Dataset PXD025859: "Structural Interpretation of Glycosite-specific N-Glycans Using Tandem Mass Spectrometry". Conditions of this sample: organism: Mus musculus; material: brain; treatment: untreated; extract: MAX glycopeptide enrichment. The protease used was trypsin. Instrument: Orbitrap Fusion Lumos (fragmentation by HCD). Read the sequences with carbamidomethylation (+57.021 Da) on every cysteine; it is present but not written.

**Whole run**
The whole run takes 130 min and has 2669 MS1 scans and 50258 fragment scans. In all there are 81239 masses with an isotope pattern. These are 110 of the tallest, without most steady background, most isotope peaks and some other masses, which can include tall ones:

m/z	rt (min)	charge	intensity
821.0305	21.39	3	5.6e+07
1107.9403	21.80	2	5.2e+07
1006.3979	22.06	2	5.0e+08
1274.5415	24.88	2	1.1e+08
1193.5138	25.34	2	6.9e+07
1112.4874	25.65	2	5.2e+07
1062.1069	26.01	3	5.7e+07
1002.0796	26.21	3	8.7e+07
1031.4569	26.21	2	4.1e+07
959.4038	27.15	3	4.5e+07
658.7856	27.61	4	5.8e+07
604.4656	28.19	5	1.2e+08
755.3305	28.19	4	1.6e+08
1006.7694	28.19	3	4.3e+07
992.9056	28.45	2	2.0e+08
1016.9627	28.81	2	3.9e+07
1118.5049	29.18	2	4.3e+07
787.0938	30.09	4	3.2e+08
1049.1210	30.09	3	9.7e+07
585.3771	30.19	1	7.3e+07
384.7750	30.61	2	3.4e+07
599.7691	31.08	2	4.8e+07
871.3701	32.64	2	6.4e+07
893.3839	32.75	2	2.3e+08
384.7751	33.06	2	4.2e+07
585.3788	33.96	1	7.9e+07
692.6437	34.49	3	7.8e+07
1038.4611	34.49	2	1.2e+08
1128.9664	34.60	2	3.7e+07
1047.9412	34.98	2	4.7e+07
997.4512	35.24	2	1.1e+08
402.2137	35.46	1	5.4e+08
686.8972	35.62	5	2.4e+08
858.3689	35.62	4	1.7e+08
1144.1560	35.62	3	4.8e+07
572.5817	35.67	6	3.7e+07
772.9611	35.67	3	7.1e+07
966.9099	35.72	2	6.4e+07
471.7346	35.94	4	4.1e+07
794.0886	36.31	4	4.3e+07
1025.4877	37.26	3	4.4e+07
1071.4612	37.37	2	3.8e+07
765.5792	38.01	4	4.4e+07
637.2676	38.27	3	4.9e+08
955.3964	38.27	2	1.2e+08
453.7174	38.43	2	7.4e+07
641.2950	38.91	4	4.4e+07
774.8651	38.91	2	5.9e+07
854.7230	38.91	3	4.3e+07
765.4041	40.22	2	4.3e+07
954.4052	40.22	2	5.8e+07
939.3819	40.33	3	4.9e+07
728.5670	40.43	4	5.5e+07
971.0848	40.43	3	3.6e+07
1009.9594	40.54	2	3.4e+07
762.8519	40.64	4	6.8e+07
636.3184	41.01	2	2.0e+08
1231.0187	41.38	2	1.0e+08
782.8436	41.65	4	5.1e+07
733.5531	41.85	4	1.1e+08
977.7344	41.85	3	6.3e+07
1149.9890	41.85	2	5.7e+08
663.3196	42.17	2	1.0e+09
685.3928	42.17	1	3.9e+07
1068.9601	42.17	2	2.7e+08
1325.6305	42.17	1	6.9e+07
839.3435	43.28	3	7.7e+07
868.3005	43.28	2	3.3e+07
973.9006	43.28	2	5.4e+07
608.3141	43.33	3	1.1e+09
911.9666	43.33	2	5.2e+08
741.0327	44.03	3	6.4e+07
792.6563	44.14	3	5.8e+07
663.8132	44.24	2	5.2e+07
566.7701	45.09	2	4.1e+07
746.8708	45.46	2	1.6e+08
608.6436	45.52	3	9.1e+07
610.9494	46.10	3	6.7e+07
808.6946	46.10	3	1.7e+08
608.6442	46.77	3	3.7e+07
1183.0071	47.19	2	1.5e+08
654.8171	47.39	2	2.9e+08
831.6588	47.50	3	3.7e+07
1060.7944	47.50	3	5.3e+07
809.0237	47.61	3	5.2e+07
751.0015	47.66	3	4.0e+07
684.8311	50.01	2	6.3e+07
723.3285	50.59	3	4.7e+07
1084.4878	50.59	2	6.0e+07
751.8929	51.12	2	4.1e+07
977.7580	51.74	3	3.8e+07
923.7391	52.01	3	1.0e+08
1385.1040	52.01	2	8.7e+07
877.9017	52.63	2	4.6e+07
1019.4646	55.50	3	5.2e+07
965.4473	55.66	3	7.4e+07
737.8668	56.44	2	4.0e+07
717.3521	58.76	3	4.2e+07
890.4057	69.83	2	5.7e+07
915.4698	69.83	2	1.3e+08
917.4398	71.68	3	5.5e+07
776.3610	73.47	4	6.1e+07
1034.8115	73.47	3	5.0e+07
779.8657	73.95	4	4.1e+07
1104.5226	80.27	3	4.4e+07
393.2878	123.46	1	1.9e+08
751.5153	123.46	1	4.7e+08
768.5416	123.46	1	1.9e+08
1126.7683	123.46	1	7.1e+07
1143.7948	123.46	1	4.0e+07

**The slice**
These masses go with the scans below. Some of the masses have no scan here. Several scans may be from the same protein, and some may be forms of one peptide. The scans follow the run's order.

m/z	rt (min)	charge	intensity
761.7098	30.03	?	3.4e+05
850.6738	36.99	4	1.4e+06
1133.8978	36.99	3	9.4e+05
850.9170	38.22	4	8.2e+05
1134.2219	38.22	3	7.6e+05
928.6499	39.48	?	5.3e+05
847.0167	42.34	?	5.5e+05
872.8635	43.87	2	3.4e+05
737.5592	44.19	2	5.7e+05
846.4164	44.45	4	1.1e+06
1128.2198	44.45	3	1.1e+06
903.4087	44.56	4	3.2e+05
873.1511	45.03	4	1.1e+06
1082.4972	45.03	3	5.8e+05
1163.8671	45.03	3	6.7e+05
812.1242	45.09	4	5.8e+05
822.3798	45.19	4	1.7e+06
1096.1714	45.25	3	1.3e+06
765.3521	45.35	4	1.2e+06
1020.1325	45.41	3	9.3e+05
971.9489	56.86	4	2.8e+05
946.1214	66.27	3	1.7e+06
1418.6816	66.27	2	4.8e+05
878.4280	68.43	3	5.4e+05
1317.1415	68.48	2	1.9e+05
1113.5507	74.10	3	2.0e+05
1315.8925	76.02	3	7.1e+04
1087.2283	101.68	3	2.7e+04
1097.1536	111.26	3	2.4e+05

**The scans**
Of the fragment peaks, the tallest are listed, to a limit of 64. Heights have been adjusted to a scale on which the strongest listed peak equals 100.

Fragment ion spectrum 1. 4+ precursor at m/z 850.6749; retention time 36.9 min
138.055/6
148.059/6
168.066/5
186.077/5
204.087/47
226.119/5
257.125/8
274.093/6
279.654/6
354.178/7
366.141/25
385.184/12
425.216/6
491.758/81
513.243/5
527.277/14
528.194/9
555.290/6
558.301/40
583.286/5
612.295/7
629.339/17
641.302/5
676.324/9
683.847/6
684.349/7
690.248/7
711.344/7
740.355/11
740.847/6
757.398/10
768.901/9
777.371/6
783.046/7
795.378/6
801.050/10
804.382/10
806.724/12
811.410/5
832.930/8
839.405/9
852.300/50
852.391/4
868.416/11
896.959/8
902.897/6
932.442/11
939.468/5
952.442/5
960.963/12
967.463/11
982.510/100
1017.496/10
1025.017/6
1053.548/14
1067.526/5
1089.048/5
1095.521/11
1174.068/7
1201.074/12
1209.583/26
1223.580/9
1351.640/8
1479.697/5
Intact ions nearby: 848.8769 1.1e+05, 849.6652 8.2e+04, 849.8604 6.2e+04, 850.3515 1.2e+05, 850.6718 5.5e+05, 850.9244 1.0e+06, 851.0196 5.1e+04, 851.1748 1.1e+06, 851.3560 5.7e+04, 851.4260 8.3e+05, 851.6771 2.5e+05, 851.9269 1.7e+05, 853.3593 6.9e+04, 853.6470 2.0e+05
Proposed sequence: QPQTQQQQQQQQQQQGLGQQAPQQAPSQAR
ID confidence: 60%
Competing matches: PQQTQQQQQQQQQQQGLGQQAPQQAPSQAR, probability 40%
The peaks leave doubt about the order of one residue pair.
Protein: Protein bassoon (Bsn, O88737), if the peptide is right
Fragment assignments, assuming the first:
y9	982.510
y9^2	491.758
y5	558.301
y6	629.339
y10^2	527.277
y10	1053.548
internal-QQQ	385.184
b8	967.463
b9	1095.521
y7	757.398
b7	839.405
b10	1223.580
y15^2	768.901
y17^2	896.959
internal-QQ	257.125
y16^2	832.930
b11	1351.640
b6	711.344
b3	354.178
y13^2 iso1	684.349
y13^2	683.847
internal-QQAP	425.216
y19^2	1025.017
y5^2	279.654
a5	555.290
a7	811.410
b5	583.286
b12	1479.697
a8	939.468
y20^2	1089.048
a9	1067.526
b2	226.119
internal-QQQQ	513.243

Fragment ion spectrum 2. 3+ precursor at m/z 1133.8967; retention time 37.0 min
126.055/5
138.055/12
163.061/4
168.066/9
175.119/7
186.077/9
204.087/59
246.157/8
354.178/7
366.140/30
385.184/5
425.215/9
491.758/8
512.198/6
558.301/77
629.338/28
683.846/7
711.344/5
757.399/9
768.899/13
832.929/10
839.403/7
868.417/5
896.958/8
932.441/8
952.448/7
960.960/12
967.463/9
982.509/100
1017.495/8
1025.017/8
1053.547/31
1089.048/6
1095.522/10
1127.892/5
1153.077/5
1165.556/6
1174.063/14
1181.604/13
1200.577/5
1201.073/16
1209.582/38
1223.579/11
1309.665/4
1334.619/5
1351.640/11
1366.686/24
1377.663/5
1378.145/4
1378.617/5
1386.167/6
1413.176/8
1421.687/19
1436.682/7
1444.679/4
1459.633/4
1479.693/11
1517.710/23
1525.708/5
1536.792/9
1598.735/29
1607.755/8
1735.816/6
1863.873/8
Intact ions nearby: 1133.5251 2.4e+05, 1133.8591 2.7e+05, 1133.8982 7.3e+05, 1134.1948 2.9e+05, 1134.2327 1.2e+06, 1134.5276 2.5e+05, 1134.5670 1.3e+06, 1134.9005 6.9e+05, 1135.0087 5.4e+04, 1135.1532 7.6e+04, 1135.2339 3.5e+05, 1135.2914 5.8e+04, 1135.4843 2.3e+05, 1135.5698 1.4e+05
Proposed sequence: QPQTQQQQQQQQQQQGLGQQAPQQAPSQAR
ID confidence: 75%
Competing matches: PQQTQQQQQQQQQQQGLGQQAPQQAPSQAR, probability 20%
The peaks leave doubt about the order of one residue pair.
Protein: Protein bassoon (Bsn, O88737), if the peptide is right
Fragment assignments, assuming the first:
y9	982.509
y5	558.301
y10	1053.547
y6	629.338
y13	1366.686
y15^2	768.899
y11	1181.604
b11	1351.640
b10	1223.579
b12	1479.693
y16^2	832.929
b9	1095.522
b8	967.463
internal-QQAP	425.215
y15	1536.792
y7	757.399
b13	1607.755
y17^2	896.958
y9^2	491.758
y2	246.157
b15	1863.873
y19^2	1025.017
y1	175.119
y13^2	683.846
b7	839.403
b3	354.178
b14	1735.816
y20^2	1089.048
internal-QQQ	385.184
b11-17	1334.619
b6	711.344
y21^2	1153.077
precursor-18^3	1127.892
y12	1309.665

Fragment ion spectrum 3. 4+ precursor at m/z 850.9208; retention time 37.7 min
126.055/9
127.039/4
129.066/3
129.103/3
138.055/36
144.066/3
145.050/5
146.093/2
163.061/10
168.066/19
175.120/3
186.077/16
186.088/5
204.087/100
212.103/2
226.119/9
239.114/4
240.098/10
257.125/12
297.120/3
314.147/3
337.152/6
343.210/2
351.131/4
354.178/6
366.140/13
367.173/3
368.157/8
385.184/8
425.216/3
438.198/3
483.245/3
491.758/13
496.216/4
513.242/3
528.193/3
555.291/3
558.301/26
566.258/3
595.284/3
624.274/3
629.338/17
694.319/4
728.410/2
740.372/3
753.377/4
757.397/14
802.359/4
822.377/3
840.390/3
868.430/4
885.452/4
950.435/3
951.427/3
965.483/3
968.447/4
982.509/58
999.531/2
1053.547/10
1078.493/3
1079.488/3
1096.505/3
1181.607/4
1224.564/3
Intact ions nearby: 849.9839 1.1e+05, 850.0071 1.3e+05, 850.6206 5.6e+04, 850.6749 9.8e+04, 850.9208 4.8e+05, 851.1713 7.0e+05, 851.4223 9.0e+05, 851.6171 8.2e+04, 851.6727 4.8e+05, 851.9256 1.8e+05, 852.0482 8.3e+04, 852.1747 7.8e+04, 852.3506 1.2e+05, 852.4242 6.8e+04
Proposed sequence: QPQTQQQ(+0.98)QQQQQQQQGLGQQAPQQAPSQAR
ID confidence: 30%
Competing matches: QPQTQQ(+0.98)QQQQQQQQQGLGQQAPQQAPSQAR, probability 25%; QPQTQ(+0.98)QQQQQQQQQQGLGQQAPQQAPSQAR, probability 25%; something unlisted, probability 20%
The site of the modification is ambiguous.
Protein: Protein bassoon (Bsn, O88737)
Fragment assignments, assuming the first:
y9	982.509
y5	558.301
y6	629.338
y7	757.397
y9^2	491.758
internal-QQ	257.125
y10	1053.547
b2	226.119
internal-QQQ	385.184
b3-17	337.152
b3	354.178
internal-QG	186.088
y8	885.452
b8	968.447
b6-17	694.319
y8-17	868.430
y11	1181.607
b5-17	566.258
internal-QQQQ	513.242
internal-QQG	314.147
internal-QQAP	425.216
y9-17	965.483
b7-18	822.377
y7-17	740.372
b7	840.390
b8-18	950.435
y9-17^2	483.245
b4-17	438.198
b9	1096.505
b8-17	951.427
y1	175.120
b10	1224.564
b9-17	1079.488
b9-18	1078.493

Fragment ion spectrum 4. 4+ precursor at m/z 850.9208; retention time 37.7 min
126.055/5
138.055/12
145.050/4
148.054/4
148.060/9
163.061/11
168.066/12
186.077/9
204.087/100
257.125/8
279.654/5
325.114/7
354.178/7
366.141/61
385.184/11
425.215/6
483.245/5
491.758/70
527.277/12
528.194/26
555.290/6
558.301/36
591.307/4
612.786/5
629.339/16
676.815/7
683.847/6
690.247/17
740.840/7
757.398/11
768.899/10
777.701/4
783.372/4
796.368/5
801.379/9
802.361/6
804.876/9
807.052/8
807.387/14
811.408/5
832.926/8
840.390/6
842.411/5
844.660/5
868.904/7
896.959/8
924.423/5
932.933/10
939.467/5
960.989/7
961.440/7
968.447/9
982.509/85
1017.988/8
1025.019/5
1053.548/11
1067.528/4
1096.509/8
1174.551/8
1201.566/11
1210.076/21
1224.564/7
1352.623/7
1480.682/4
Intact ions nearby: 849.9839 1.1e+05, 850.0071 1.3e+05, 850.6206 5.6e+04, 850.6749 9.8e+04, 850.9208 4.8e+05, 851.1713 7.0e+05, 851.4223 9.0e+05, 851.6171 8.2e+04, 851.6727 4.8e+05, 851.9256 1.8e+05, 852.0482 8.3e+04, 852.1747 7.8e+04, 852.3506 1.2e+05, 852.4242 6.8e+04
Proposed sequence: QPQTQQQ(+0.98)QQQQQQQQGLGQQAPQQAPSQAR
ID confidence: 30%
Competing matches: QPQTQQ(+0.98)QQQQQQQQQGLGQQAPQQAPSQAR, probability 25%; QPQTQ(+0.98)QQQQQQQQQQGLGQQAPQQAPSQAR, probability 25%; Q(+0.98)PQTQQQQQQQQQQQGLGQQAPQQAPSQAR, probability 5%
The site of the modification is ambiguous.
Protein: Protein bassoon (Bsn, O88737)
Fragment assignments, assuming the first:
y9	982.509
y9^2	491.758
y5	558.301
y6	629.339
y10^2	527.277
y10	1053.548
internal-QQQ	385.184
y7	757.398
y15^2	768.899
b8	968.447
b9	1096.509
y17^2	896.959
internal-QQ	257.125
y16^2	832.926
b10	1224.564
b11	1352.623
y18^2	960.989
b3	354.178
b7	840.390
y13^2	683.847
internal-QQAP	425.215
y5^2	279.654
y19^2	1025.019
y9-17^2	483.245
b12	1480.682
y11^2	591.307

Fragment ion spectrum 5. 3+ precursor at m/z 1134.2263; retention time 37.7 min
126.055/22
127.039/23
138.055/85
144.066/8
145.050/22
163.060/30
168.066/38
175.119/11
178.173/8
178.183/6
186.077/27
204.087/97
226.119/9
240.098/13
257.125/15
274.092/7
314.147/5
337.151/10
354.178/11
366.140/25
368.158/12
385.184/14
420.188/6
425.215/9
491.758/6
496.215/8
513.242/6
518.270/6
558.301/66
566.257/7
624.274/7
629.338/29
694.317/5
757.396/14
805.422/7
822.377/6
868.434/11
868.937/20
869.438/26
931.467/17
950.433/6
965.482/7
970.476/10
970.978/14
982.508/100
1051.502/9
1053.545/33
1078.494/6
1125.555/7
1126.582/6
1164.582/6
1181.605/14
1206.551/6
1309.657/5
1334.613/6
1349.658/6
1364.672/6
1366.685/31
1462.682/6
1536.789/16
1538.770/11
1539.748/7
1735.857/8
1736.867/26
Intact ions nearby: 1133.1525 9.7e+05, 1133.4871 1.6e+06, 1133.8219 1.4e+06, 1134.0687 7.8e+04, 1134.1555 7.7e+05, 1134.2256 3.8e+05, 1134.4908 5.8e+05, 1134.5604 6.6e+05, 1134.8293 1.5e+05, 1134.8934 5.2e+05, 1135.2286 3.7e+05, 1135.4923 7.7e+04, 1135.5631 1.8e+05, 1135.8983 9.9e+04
Proposed sequence: QPQTQQQQQQQQQQQGLGQQAPQQAPSQAR via the M+1 peak
ID confidence: 50%
Competing matches: something unlisted, probability 50%
Protein: Protein bassoon (Bsn, O88737), if the peptide is right
Fragment assignments:
y9	982.508
y5	558.301
y10	1053.545
y13	1366.685
y6	629.338
y8-17 iso1	869.438
y15	1536.789
y7	757.396
y11	1181.605
internal-QQQ	385.184
y8-17	868.434
b3	354.178
y1	175.119
b3-17	337.151
b2	226.119
internal-QQAP	425.215
b5-17	566.257
y9-17	965.482
y13-17	1349.658
b8-17	950.433
b9-17	1078.494
y10-18^2	518.270
internal-QQQQ	513.242
y11-17	1164.582
b10-17	1206.551
b7-17	822.377
b11-17	1334.613
y9^2	491.758
b12-17	1462.682
b6-17	694.317
internal-QQG	314.147
y12	1309.657

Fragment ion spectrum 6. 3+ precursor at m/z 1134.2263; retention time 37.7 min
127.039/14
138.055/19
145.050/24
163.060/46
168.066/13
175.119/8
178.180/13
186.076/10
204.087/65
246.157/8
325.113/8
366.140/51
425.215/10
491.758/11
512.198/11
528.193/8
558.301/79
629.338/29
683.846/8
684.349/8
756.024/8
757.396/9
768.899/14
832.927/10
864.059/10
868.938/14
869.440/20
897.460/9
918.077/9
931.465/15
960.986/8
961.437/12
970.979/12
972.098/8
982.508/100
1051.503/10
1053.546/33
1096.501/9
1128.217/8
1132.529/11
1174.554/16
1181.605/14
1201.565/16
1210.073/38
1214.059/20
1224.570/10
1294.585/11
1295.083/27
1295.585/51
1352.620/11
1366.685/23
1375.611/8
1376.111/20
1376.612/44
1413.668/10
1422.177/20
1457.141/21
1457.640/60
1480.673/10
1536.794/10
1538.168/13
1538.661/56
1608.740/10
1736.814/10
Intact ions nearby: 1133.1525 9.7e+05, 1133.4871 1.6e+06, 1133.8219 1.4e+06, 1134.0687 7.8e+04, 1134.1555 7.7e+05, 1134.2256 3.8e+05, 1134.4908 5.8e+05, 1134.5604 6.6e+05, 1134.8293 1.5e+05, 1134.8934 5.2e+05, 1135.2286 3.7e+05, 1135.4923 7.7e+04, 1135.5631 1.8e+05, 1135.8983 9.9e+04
Proposed sequence: QPQTQQQ(+0.98)QQQQQQQQGLGQQAPQQAPSQAR
ID confidence: 15%
Competing matches: QPQTQQ(+0.98)QQQQQQQQQGLGQQAPQQAPSQAR, probability 15%; QPQTQQQQQ(+0.98)QQQQQQGLGQQAPQQAPSQAR, probability 15%; QPQTQQQQ(+0.98)QQQQQQQGLGQQAPQQAPSQAR, probability 15%; something unlisted, probability 40%
The site of the modification is ambiguous.
Protein: Protein bassoon (Bsn, O88737), if the peptide is right
Fragment assignments, assuming the first:
y9	982.508
y5	558.301
y10	1053.546
y6	629.338
y13	1366.685
y15^2	768.899
y11	1181.605
b11	1352.620
y9^2	491.758
b10	1224.570
b12	1480.673
y15	1536.794
b13	1608.740
internal-QQAP	425.215
y16^2	832.927
b9	1096.501
y7	757.396
y18^2	960.986
y13^2 iso1	684.349
y1	175.119
y2	246.157
y13^2	683.846
precursor-18^3	1128.217

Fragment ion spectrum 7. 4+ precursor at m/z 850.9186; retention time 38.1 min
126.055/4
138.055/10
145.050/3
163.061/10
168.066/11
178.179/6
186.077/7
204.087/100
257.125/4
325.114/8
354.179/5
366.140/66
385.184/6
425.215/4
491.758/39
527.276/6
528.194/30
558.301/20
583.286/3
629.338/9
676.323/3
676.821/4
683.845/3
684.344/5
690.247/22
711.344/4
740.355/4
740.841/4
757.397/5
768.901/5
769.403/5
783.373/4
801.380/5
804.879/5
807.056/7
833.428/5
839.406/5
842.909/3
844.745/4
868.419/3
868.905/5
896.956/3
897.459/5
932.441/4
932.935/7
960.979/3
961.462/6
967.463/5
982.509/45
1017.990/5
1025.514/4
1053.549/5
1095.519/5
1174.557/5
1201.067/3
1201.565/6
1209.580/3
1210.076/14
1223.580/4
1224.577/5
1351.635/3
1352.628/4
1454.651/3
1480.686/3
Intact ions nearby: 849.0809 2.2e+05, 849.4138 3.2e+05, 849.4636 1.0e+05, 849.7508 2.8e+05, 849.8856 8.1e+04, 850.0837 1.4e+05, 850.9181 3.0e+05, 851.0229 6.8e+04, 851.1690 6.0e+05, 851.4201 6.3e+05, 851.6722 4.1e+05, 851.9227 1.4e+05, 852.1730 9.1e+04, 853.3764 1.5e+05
Proposed sequence: QPQTQQQQQQQQ(+0.98)QQQGLGQQAPQQAPSQAR
ID confidence: 65%
Competing matches: QPQTQQQQQQQQQ(+0.98)QQGLGQQAPQQAPSQAR, probability 10%; QPQTQQQQQQQ(+0.98)QQQQGLGQQAPQQAPSQAR, probability 10%; something unlisted, probability 15%
The site of the modification is ambiguous.
Protein: Protein bassoon (Bsn, O88737)
Fragment assignments, assuming the first:
y9	982.509
y9^2	491.758
y5	558.301
y6	629.338
internal-QQQ	385.184
y10^2	527.276
y15^2 iso1	769.403
y10	1053.549
b9	1095.519
b8	967.463
y7	757.397
b10 iso1	1224.577
b3	354.179
y15^2	768.901
b7	839.406
y17^2 iso1	897.459
y19^2	1025.514
b6	711.344
b11 iso1	1352.628
internal-QQAP	425.215
b10	1223.580
y18^2	960.979
b5	583.286
b12	1480.686
b11	1351.635
y17^2	896.956
y13^2	683.845

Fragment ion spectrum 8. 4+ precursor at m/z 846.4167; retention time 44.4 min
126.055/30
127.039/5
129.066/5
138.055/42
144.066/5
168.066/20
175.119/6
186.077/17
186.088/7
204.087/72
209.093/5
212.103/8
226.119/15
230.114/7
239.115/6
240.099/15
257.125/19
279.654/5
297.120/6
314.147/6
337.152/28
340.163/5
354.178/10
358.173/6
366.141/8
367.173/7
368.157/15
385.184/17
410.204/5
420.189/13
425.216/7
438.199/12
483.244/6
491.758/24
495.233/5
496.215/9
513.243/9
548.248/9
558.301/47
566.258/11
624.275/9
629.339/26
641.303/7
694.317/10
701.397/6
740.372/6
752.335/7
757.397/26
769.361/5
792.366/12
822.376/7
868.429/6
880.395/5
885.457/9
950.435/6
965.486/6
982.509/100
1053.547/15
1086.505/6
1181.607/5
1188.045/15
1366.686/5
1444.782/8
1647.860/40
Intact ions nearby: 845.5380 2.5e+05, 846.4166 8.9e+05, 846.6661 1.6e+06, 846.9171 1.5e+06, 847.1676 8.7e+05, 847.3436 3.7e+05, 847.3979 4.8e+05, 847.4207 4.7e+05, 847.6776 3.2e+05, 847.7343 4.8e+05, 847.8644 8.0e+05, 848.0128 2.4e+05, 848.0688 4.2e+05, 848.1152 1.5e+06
Proposed sequence: (-17.03)-QPQTQQQQQQQQQQQGLGQQAPQQAPSQAR
ID confidence: 99%
Protein: Protein bassoon (Bsn, O88737)
Fragment assignments:
y9	982.509
y5	558.301
b3	337.152
y6	629.339
y7	757.397
y9^2	491.758
internal-QQ	257.125
internal-QQQ	385.184
y10	1053.547
internal-PQ	226.119
b4-18	420.189
b4	438.199
b5	566.258
internal-PQQ	354.178
b6	694.317
internal-QQQQ	513.243
b5-18	548.248
y8	885.457
internal-QT-18	212.103
internal-QG	186.088
internal-QQAP	425.216
b7	822.376
internal-QT	230.114
internal-QQG	314.147
y9-17^2	483.244
y8-17	868.429
b8	950.435
y9-17	965.486
y1	175.119
internal-QTQ	358.173
y11	1181.607
internal-QTQ-18	340.163
y13	1366.686
b2	209.093
y5^2	279.654
a4	410.204

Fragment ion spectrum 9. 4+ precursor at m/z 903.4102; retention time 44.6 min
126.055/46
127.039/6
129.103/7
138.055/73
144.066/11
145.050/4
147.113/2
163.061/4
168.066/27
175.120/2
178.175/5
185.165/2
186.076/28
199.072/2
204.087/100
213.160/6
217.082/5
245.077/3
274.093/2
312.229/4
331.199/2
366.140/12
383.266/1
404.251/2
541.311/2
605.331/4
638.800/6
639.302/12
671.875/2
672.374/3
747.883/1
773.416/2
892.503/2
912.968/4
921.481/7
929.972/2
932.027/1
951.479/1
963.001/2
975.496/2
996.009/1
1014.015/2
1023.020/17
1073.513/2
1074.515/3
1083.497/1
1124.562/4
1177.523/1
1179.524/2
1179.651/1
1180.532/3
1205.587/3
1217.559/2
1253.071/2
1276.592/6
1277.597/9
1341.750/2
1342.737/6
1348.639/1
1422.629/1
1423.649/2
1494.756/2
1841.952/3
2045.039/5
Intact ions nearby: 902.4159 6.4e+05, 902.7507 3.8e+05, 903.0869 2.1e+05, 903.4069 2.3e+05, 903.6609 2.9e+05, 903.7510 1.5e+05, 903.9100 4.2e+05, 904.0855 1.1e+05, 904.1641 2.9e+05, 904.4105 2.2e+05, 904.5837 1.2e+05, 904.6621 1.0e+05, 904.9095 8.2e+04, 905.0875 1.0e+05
Proposed sequence: SVAQNYSSITHLHSIGK, glycosylated (about 1769 Da of glycan, composition uncertain)
ID confidence: 90%
Protein: Carboxypeptidase M (Cpm, Q80V42)
Fragment assignments:
HexNAc oxonium	204.087
HexNAc fragment oxonium	138.055
HexNAc-H2O oxonium	186.076
HexNAc-2H2O oxonium	168.066
Y1^2	1023.020
HexHexNAc oxonium	366.140
HexNAc fragment oxonium	144.066
y1-18	129.103
Y0^2	921.481
Y1	2045.039
Y2^2	1124.562
Y0	1841.952
Y3^2	1205.587
y1	147.113
y5	541.311
y8	892.503
y4	404.251
y11	1179.651

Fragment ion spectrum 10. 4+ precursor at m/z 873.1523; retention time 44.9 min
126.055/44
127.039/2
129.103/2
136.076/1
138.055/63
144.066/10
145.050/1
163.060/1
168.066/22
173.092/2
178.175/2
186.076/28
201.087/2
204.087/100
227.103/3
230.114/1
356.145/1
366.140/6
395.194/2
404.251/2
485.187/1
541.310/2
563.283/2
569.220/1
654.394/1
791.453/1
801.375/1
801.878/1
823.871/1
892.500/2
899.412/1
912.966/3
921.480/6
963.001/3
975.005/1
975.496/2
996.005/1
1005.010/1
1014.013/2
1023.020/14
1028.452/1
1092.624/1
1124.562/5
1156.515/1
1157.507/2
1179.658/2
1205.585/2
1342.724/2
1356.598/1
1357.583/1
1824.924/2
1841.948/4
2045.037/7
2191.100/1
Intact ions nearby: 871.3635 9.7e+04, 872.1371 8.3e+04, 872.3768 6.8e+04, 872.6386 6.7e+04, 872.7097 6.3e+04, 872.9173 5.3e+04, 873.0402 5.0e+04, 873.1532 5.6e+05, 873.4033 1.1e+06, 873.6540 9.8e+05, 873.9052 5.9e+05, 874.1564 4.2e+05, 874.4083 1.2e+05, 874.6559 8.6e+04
Proposed sequence: SVAQN(+1647.61)YSSITHLHSIGK
ID confidence: 90%
Protein: Carboxypeptidase M (Cpm, Q80V42)
Fragment assignments:
HexNAc oxonium	204.087
HexNAc fragment oxonium	138.055
HexNAc-H2O oxonium	186.076
HexNAc-2H2O oxonium	168.066
Y1^2	1023.020
HexNAc fragment oxonium	144.066
Y1	2045.037
HexHexNAc oxonium	366.140
Y0^2	921.480
Y2^2	1124.562
Y0	1841.948
y11	1179.658
y8	892.500
Y3^2	1205.585
y1-18	129.103
y4	404.251
y5	541.310
y12	1342.724
Y1+Fuc	2191.100
y7	791.453
y6	654.394
immonium Y	136.076
y10	1092.624

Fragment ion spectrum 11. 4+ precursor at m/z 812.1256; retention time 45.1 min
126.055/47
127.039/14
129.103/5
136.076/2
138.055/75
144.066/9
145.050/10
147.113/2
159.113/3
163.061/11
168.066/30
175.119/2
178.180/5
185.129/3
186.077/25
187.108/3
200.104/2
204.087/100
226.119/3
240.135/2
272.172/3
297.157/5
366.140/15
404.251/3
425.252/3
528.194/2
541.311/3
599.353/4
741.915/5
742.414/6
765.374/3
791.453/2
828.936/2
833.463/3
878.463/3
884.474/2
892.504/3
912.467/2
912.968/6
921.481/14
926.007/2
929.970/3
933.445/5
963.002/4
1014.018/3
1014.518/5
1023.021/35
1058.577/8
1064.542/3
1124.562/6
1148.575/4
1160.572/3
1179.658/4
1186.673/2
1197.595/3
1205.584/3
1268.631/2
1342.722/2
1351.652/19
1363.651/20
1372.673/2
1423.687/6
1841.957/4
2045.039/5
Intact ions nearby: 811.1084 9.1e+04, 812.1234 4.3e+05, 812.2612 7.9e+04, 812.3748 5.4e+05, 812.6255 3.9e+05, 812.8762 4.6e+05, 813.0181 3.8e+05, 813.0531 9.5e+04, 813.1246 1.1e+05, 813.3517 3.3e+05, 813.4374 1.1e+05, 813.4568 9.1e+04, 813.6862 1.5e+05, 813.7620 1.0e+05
Proposed sequence: SVAQNYSSITHLHSIGK plus an N-glycan near 1404 Da; its composition is open
ID confidence: 90%
Protein: Carboxypeptidase M (Cpm, Q80V42)
Fragment assignments:
HexNAc oxonium	204.087
HexNAc fragment oxonium	138.055
Y1^2	1023.021
HexNAc-2H2O oxonium	168.066
HexNAc-H2O oxonium	186.077
HexHexNAc oxonium	366.140
Y0^2	921.481
HexNAc fragment oxonium	144.066
Y2^2	1124.562
y1-18	129.103
Y1	2045.039
y11	1179.658
Y0	1841.957
Y3^2	1205.584
y4	404.251
y8	892.504
y5	541.311
y3^2	159.113
b2	187.108
Y2+Fuc^2	1197.595
b3-18	240.135
y1	147.113
y12	1342.722
Hex2HexNAc oxonium	528.194
internal-AQ	200.104
immonium Y	136.076
y7	791.453

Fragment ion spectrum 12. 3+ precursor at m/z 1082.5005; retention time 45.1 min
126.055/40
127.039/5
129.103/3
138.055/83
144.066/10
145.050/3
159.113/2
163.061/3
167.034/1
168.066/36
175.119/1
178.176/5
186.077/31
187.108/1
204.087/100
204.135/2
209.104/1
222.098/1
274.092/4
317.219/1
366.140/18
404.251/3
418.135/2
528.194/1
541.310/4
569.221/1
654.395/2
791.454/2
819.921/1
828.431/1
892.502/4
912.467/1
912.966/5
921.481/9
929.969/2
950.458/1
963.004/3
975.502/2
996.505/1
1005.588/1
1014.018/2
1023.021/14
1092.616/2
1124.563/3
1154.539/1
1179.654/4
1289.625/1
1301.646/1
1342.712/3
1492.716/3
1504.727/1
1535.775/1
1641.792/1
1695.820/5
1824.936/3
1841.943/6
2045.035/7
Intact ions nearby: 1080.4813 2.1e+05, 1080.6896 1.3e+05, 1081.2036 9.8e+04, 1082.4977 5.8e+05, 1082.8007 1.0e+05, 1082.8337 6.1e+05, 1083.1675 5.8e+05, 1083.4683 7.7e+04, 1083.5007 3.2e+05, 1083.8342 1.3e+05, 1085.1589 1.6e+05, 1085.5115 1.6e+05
Proposed sequence: SVAQNYSSITHLHSIGK with an N-glycan of about 1404 Da, composition not settled
ID confidence: 90%
Protein: Carboxypeptidase M (Cpm, Q80V42)
Fragment assignments:
HexNAc oxonium	204.087
HexNAc fragment oxonium	138.055
HexNAc-2H2O oxonium	168.066
HexNAc-H2O oxonium	186.077
HexHexNAc oxonium	366.140
Y1^2	1023.021
HexNAc fragment oxonium	144.066
Y0^2	921.481
Y1	2045.035
Y0	1841.943
y11	1179.654
y5	541.310
y8	892.502
Y2^2	1124.563
y4	404.251
y12	1342.712
y1-18	129.103
y10	1092.616
y3^2	159.113
y6	654.395
y7	791.454
y2	204.135
b2	187.108
b15^2	819.921
Hex2HexNAc oxonium	528.194
y9	1005.588
y15^2	828.431
b12	1301.646
b9	950.458
y3	317.219

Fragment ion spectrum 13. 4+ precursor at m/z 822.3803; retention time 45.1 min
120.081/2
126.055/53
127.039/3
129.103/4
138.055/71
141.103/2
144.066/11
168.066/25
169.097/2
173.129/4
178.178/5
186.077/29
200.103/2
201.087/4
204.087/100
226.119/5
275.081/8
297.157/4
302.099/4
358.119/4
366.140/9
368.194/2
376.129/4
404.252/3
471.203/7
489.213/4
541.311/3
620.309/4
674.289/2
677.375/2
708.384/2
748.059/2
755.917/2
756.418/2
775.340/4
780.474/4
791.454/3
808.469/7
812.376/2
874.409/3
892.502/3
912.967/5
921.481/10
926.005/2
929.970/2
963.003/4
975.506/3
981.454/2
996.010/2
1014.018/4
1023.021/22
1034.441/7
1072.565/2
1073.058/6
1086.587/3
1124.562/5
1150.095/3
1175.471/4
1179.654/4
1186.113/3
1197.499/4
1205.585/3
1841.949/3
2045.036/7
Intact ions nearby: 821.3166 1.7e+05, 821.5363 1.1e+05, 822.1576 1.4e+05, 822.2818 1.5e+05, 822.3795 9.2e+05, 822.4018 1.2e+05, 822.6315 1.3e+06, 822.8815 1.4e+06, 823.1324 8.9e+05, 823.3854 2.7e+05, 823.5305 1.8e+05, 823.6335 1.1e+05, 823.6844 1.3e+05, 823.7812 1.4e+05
Proposed sequence: SVAQNYSSITHLHSIGK plus an N-glycan near 1445 Da; its composition is open
ID confidence: 90%
Protein: Carboxypeptidase M (Cpm, Q80V42)
Fragment assignments:
HexNAc oxonium	204.087
HexNAc fragment oxonium	138.055
HexNAc-H2O oxonium	186.077
HexNAc-2H2O oxonium	168.066
Y1^2	1023.021
HexNAc fragment oxonium	144.066
Y0^2	921.481
HexHexNAc oxonium	366.140
Y1	2045.036
Y2^2	1124.562
y1-18	129.103
y11	1179.654
Y3^2	1205.585
Y0	1841.949
y4	404.252
y8	892.502
y7	791.454
y5	541.311
b4-18	368.194
internal-AQ	200.103
b2-18	169.097

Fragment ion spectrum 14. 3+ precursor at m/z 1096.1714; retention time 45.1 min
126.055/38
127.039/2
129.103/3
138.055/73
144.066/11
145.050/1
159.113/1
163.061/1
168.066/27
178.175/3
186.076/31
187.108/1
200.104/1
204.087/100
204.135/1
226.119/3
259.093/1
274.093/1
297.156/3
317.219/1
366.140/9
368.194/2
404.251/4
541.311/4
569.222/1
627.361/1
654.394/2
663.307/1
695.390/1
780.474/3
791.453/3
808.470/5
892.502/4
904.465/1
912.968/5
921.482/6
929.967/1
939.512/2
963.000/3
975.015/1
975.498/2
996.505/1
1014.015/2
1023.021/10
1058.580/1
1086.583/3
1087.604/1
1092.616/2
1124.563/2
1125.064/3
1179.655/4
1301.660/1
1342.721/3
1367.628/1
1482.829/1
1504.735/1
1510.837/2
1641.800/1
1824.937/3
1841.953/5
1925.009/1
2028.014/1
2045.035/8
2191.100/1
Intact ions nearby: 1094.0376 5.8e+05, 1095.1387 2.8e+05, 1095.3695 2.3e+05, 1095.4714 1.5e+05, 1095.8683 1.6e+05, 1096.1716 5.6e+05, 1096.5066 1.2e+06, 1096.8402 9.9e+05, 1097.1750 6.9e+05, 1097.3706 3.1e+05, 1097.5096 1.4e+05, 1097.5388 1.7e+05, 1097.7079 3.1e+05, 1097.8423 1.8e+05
Proposed sequence: SVAQN(+1444.53)YSSITHLHSIGK
ID confidence: 90%
Protein: Carboxypeptidase M (Cpm, Q80V42)
Fragment assignments:
HexNAc oxonium	204.087
HexNAc fragment oxonium	138.055
HexNAc-H2O oxonium	186.076
HexNAc-2H2O oxonium	168.066
HexNAc fragment oxonium	144.066
Y1^2	1023.021
HexHexNAc oxonium	366.140
Y1	2045.035
Y0^2	921.482
Y0	1841.953
y8	892.502
y11	1179.655
y4	404.251
y5	541.311
Y2^2 iso1	1125.064
y7	791.453
y1-18	129.103
y12	1342.721
b4-18	368.194
y10	1092.616
y6	654.394
Y2^2	1124.563
y3^2	159.113
b2	187.108
y3	317.219
b6	663.307
internal-AQ	200.104
Y1+Fuc	2191.100
y2	204.135
Y5^2	1367.628
b12	1301.660

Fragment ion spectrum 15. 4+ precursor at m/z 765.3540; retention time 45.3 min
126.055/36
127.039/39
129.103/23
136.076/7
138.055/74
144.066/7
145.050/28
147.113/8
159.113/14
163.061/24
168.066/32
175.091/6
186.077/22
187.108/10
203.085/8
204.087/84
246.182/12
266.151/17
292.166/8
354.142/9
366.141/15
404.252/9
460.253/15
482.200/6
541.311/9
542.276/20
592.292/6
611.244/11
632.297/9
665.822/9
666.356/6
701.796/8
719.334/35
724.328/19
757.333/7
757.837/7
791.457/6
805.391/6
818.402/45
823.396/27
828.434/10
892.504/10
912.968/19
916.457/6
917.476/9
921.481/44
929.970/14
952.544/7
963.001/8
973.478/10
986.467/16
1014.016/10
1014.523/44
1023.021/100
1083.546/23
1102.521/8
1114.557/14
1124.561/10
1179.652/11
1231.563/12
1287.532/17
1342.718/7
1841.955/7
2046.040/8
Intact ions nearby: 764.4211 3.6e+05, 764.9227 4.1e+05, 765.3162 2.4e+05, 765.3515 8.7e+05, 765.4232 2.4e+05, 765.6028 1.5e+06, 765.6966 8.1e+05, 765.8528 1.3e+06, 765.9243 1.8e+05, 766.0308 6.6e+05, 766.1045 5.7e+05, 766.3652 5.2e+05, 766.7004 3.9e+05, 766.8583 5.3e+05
Proposed sequence: SVAQN(+1216.42)YSSITHLHSIGK
ID confidence: 90%
Protein: Carboxypeptidase M (Cpm, Q80V42)
Fragment assignments:
Y1^2	1023.021
HexNAc oxonium	204.087
HexNAc fragment oxonium	138.055
Y0^2	921.481
HexNAc-2H2O oxonium	168.066
y1-18	129.103
HexNAc-H2O oxonium	186.077
HexHexNAc oxonium	366.141
y3^2	159.113
y11	1179.652
y8	892.504
b2	187.108
y15^2	828.434
Y2^2	1124.561
y4	404.252
y5	541.311
y1	147.113
HexNAc fragment oxonium	144.066
Y0	1841.955
immonium Y	136.076
y12	1342.718
y7	791.457

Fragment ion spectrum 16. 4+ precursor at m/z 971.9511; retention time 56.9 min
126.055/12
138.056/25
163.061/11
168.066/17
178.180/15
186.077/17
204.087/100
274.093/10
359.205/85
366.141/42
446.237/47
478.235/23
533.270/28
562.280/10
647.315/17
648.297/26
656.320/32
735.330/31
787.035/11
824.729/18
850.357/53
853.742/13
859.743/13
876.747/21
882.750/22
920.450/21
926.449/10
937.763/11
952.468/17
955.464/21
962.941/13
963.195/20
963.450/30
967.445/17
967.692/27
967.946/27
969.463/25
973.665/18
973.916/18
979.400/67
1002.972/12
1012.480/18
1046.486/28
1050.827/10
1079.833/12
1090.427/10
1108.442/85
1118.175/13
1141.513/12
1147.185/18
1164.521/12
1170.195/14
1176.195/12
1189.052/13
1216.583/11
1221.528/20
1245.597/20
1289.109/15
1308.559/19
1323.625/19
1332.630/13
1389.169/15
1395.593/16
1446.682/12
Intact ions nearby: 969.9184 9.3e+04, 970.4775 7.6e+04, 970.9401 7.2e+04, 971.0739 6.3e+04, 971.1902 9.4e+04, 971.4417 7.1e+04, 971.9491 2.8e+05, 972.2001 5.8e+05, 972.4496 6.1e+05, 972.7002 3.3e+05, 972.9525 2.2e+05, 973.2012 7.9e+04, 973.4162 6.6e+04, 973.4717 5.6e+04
Proposed sequence: SRGEHSSTLPASTPSYTSGTSPTSLSSLEEDSDSSPSR
ID confidence: 90%
Protein: Protein bassoon (Bsn, O88737)
Fragment assignments:
y3	359.205
y10	1108.442
y9	979.400
y8	850.357
y4	446.237
b13^2	656.320
y7	735.330
b21^2	1046.486
y5	533.270
precursor-17^4	967.692
precursor-17^4 iso1	967.946
y6	648.297
b29^3	969.463
b9^2	478.235
b9	955.464
y11	1221.528
b25^2	1245.597
b27-18^2	1323.625
y12	1308.559
b30^3	1012.480
b34^3	1147.185
b13-18^2	647.315
precursor-18^4	967.445
y13	1395.593
b28^2	1389.169
b26^2	1289.109
b27^2	1332.630
b33^3	1118.175
b26^3	859.743
b24^2	1189.052
b20^2	1002.972
b35^3	1176.195
b32^3	1079.833
b31^3	1050.827
b11^2	562.280
b28^3	926.449
y10-18	1090.427

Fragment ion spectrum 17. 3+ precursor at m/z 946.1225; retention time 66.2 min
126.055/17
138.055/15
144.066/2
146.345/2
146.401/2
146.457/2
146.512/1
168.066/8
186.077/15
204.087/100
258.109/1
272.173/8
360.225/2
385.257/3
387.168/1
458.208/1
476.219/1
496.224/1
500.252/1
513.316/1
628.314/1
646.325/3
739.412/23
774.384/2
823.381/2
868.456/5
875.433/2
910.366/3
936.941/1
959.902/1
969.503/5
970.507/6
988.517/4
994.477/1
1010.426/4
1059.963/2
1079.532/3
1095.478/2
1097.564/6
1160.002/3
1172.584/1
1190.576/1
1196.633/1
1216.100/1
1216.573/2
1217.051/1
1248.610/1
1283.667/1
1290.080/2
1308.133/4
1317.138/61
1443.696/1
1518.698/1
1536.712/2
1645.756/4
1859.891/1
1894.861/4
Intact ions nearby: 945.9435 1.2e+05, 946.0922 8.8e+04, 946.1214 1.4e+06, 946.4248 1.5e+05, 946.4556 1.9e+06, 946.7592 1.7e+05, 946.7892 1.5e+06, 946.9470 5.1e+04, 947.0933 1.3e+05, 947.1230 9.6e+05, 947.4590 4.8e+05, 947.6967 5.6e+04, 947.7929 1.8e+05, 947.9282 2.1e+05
Proposed sequence: AMSSVGIQTISDCSVQTEPEQLPR plus O-linked sugar of composition HexNAc1 (+203.079 Da), site not determined
ID confidence: 90%
Protein: Protein bassoon (Bsn, O88737)
Fragment assignments:
HexNAc oxonium	204.087
Y0^2	1317.138
y6	739.412
HexNAc-H2O oxonium	186.077
HexNAc fragment oxonium	138.055
HexNAc-2H2O oxonium	168.066
y2	272.173
y9	1097.564
b10-18	970.507
y8	969.503
y7	868.456
y14	1645.756
b10	988.517
b18	1894.861
y3	385.257
b7	646.325
y19^2	1079.532
HexNAc fragment oxonium	144.066
y14^2	823.381
b8	774.384
b9	875.433
b15	1536.712
b5-18	458.208
y17^2	994.477
b12	1190.576
b5	476.219
y11	1283.667
internal-EQ	258.109
b7-18	628.314
y21^2	1172.584
y16	1859.891
y22^2	1216.100
y12	1443.696
y4	513.316
b15-18	1518.698
y10	1196.633

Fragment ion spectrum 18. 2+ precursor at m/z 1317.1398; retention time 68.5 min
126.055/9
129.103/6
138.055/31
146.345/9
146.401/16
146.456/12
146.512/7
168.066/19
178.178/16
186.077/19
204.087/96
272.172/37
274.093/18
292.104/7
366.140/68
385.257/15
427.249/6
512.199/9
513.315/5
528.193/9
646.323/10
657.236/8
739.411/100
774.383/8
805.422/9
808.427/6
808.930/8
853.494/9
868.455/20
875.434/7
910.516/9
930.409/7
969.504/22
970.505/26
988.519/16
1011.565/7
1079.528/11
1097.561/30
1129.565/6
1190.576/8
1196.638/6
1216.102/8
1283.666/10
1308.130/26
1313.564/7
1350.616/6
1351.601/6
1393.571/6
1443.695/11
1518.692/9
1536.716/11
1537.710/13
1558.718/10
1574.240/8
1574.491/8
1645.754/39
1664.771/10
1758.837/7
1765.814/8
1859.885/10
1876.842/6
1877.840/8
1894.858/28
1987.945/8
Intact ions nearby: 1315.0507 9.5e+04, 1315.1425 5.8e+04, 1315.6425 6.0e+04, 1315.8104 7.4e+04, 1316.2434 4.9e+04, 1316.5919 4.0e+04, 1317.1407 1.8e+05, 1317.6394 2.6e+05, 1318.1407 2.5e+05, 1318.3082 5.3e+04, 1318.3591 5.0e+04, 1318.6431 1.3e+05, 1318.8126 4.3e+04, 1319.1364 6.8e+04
Proposed sequence: AMSSVGIQTISDCSVQTEPEQLPR
ID confidence: 99%
Protein: Protein bassoon (Bsn, O88737)
Fragment assignments:
y6	739.411
y14	1645.754
y2	272.172
y9	1097.561
b18	1894.858
b10-18	970.505
precursor-18^2	1308.130
y8	969.504
y7	868.455
b10	988.519
y3	385.257
b15 iso1	1537.710
y12	1443.695
b15	1536.716
y19^2	1079.528
y16	1859.885
y13	1558.718
b7	646.323
b16	1664.771
y11	1283.666
b15-18	1518.692
b17	1765.814
b12	1190.576
y17	1987.945
b18-17	1877.840
b8	774.383
y22^2	1216.102
b9	875.434
y15	1758.837
b18-18	1876.842
y10	1196.638
b13	1350.616
y4	513.315

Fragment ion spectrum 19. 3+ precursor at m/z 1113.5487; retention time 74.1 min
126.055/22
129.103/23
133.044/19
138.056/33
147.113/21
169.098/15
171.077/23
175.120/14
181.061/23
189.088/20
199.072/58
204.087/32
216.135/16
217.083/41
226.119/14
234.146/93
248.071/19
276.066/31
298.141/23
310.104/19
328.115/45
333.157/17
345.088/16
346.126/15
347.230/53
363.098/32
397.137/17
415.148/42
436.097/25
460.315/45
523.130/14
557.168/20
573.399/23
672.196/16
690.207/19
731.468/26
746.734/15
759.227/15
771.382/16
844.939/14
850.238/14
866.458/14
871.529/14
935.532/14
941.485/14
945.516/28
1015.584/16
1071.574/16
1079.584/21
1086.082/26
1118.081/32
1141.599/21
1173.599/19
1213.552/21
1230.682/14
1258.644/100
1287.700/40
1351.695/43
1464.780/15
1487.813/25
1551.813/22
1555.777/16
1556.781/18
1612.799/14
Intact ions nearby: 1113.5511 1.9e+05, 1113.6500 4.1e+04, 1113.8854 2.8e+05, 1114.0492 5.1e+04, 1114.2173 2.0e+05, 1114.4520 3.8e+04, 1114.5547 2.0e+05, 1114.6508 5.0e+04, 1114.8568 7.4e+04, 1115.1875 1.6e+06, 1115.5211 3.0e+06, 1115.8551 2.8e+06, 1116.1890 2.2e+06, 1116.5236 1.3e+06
Proposed sequence: SEEPSDLPCPVEETKNHMKENNSLLLLSK
ID confidence: 90%
Fragment assignments:
y2	234.146
b2-18	199.072
y3	347.230
y4	460.315
b3-18	328.115
b2	217.083
y5	573.399
y1-18	129.103
y1	147.113
a2	189.088
immonium C(cam)	133.044
y2-18	216.135
b3	346.126

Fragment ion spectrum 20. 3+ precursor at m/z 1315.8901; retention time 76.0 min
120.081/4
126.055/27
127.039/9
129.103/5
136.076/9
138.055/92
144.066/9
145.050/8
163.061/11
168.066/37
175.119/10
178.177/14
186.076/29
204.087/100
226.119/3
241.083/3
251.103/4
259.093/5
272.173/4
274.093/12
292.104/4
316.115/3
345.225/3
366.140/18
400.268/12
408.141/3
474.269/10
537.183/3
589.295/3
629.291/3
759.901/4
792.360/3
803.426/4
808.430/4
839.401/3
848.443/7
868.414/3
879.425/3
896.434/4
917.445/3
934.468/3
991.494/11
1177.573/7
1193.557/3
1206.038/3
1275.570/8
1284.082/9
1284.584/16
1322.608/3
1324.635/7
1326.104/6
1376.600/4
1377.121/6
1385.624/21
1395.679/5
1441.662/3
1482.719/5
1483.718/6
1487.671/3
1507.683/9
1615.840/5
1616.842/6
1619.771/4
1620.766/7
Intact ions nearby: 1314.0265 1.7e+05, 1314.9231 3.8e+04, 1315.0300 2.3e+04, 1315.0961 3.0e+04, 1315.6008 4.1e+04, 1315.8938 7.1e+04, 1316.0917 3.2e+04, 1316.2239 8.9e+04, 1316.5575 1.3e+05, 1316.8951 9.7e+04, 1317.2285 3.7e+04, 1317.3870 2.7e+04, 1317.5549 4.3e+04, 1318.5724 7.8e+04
Proposed sequence: EEGYMLDDSHCVVSDSEAYHLGQEETDWFDKPR via the M+1 peak
ID confidence: 90%
Protein: Protein bassoon (Bsn, O88737)
Fragment assignments:
y3	400.268
y1	175.119
y12	1507.683
immonium Y	136.076
y13	1620.766
y6	848.443
b2	259.093
y2	272.173
immonium F	120.081
b2-18	241.083
b3	316.115
y14^2	879.425
y9	1193.557
y25-18^2	1487.671
y10	1322.608

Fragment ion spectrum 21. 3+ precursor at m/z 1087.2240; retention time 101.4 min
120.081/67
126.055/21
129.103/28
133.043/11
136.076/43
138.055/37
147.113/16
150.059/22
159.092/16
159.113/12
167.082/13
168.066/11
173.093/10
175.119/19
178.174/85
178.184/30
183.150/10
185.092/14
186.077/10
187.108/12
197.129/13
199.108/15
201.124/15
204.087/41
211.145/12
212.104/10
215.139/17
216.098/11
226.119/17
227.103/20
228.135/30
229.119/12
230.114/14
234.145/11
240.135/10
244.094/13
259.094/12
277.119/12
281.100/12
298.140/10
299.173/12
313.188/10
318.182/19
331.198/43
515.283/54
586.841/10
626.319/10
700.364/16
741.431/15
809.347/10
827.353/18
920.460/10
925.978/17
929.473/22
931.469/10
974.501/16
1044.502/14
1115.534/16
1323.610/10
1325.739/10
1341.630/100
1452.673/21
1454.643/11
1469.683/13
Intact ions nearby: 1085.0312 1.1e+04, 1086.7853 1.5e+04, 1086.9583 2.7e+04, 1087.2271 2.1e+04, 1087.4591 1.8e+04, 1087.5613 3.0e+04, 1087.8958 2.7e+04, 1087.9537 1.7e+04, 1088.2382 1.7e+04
Proposed sequence: LFGLGASLLTQASTLMSVQPEADTQGQPSPSK
ID confidence: 90%
Protein: Protein bassoon (Bsn, O88737)
Fragment assignments:
y13	1341.630
immonium F	120.081
y5	515.283
y3	331.198
internal-GLG	228.135
y1-18	129.103
y9	929.473
y14-17	1452.673
b3	318.182
y1	147.113
y7	700.364
y11	1115.534
b8-18	741.431
y10	1044.502
y14	1469.683
internal-GLGA	299.173
internal-GAS	216.098
y2	234.145
y13-18	1323.610
y3-18	313.188
y6-17	626.319
internal-PEA	298.140

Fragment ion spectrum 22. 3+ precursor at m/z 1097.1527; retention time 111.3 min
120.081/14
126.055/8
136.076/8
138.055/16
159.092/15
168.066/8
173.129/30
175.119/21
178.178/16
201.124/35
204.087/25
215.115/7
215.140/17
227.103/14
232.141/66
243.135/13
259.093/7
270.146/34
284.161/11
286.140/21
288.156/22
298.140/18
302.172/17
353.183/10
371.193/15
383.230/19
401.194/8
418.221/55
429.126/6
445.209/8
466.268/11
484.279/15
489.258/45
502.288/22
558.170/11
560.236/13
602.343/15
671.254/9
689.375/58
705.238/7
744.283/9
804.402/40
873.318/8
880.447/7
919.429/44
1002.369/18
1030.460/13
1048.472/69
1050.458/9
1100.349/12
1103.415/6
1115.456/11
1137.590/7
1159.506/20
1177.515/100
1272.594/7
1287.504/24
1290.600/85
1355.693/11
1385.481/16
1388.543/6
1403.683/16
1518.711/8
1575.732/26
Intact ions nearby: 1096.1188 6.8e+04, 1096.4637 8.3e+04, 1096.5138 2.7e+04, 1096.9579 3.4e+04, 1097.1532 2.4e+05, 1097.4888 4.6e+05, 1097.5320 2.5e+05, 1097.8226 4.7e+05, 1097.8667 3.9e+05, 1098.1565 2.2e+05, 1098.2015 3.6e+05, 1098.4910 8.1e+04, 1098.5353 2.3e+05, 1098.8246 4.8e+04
Proposed sequence: SLSITPEAFDS(+79.97)DEELGDILEEDDSLAWGR
ID confidence: 80%
Competing matches: SLSIT(+79.97)PEAFDSDEELGDILEEDDSLAWGR, probability 15%
The site of the modification is ambiguous.
Protein: Protein bassoon (Bsn, O88737)
Fragment assignments, assuming the first:
y10	1177.515
y11	1290.600
y9	1048.472
y2	232.141
y6	689.375
y3	418.221
y4	489.258
y8	919.429
y7	804.402
b2	201.124
b3-18	270.146
a2	173.129
y14	1575.732
b3	288.156
b5	502.288
internal-LGD	286.140
y1	175.119
y10-18	1159.506
b4-18	383.230
internal-PEA	298.140
internal-IT	215.140
internal-SIT	302.172
y12	1403.683
b5-18	484.279
immonium W	159.092
y5	602.343
immonium F	120.081
internal-PE	227.103
internal-PEAFD	560.236
internal-EL	243.135
y9-18	1030.460
internal-SIT-18	284.161
y13	1518.711
internal-PEAF	445.209
y3-17	401.194
internal-EE	259.093
y11-18	1272.594
y2-17	215.115

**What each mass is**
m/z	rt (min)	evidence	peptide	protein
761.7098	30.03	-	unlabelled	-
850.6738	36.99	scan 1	QPQTQQQQQQQQQQQGLGQQAPQQAPSQAR (uncertain)	Bsn, if the peptide is right
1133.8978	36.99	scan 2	QPQTQQQQQQQQQQQGLGQQAPQQAPSQAR (uncertain)	Bsn, if the peptide is right
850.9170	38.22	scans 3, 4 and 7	QPQTQQQQQQQQ(+0.98)QQQGLGQQAPQQAPSQAR (site uncertain)	Bsn
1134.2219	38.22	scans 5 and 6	QPQTQQQQQQQQQQQGLGQQAPQQAPSQAR via the M+1 peak (only a guess)	Bsn, if the peptide is right
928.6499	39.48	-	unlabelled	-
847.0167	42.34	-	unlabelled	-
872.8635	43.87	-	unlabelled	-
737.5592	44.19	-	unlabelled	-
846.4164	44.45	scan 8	(-17.03)-QPQTQQQQQQQQQQQGLGQQAPQQAPSQAR	Bsn
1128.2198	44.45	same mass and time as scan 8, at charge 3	(-17.03)-QPQTQQQQQQQQQQQGLGQQAPQQAPSQAR	Bsn
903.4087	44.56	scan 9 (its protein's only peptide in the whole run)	SVAQNYSSITHLHSIGK plus an N-glycan near 1769 Da; its composition is open	Cpm (rests on one peptide)
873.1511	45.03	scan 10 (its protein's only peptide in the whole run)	SVAQN(+1647.61)YSSITHLHSIGK	Cpm (rests on one peptide)
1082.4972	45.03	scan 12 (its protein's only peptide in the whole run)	SVAQNYSSITHLHSIGK, glycosylated (about 1404 Da of glycan, composition uncertain)	Cpm (rests on one peptide)
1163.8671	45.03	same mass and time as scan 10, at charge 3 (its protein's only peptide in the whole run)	SVAQN(+1647.61)YSSITHLHSIGK	Cpm (rests on one peptide)
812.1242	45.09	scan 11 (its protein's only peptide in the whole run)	SVAQNYSSITHLHSIGK with an N-glycan of about 1404 Da, composition not settled	Cpm (rests on one peptide)
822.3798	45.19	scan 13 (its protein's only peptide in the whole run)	SVAQNYSSITHLHSIGK plus an N-glycan near 1445 Da; its composition is open	Cpm (rests on one peptide)
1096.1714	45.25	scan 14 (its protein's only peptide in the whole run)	SVAQN(+1444.53)YSSITHLHSIGK	Cpm (rests on one peptide)
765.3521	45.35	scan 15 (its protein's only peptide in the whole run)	SVAQN(+1216.42)YSSITHLHSIGK	Cpm (rests on one peptide)
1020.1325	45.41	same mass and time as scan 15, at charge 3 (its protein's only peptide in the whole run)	SVAQN(+1216.42)YSSITHLHSIGK	Cpm (rests on one peptide)
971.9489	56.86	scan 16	SRGEHSSTLPASTPSYTSGTSPTSLSSLEEDSDSSPSR	Bsn
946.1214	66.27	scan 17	AMSSVGIQTISDCSVQTEPEQLPR and O-linked sugar of composition HexNAc1 (+203.079 Da), position not fixed by the fragments	Bsn
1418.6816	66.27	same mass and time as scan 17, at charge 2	AMSSVGIQTISDCSVQTEPEQLPR, carrying O-linked sugar of composition HexNAc1 (+203.079 Da) at an undetermined site	Bsn
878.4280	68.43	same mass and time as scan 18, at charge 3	AMSSVGIQTISDCSVQTEPEQLPR	Bsn
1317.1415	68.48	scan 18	AMSSVGIQTISDCSVQTEPEQLPR	Bsn
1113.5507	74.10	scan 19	SEEPSDLPCPVEETKNHMKENNSLLLLSK	-
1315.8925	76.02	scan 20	EEGYMLDDSHCVVSDSEAYHLGQEETDWFDKPR via the M+1 peak	Bsn
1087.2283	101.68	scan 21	LFGLGASLLTQASTLMSVQPEADTQGQPSPSK	Bsn
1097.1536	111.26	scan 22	SLSITPEAFDS(+79.97)DEELGDILEEDDSLAWGR (site uncertain)	Bsn

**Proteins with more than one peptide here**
- Scans 3, 4, 7, 8, 16, 17, 18, 20, 21 and 22: 6 peptides of Protein bassoon (Bsn, O88737). These scans cover residues 348-379, 779-807, 985-1022, 2669-2692, 3565-3597 and 3784-3813 of its 3942 residues. Scans 1, 2, 5 and 6 may belong here too.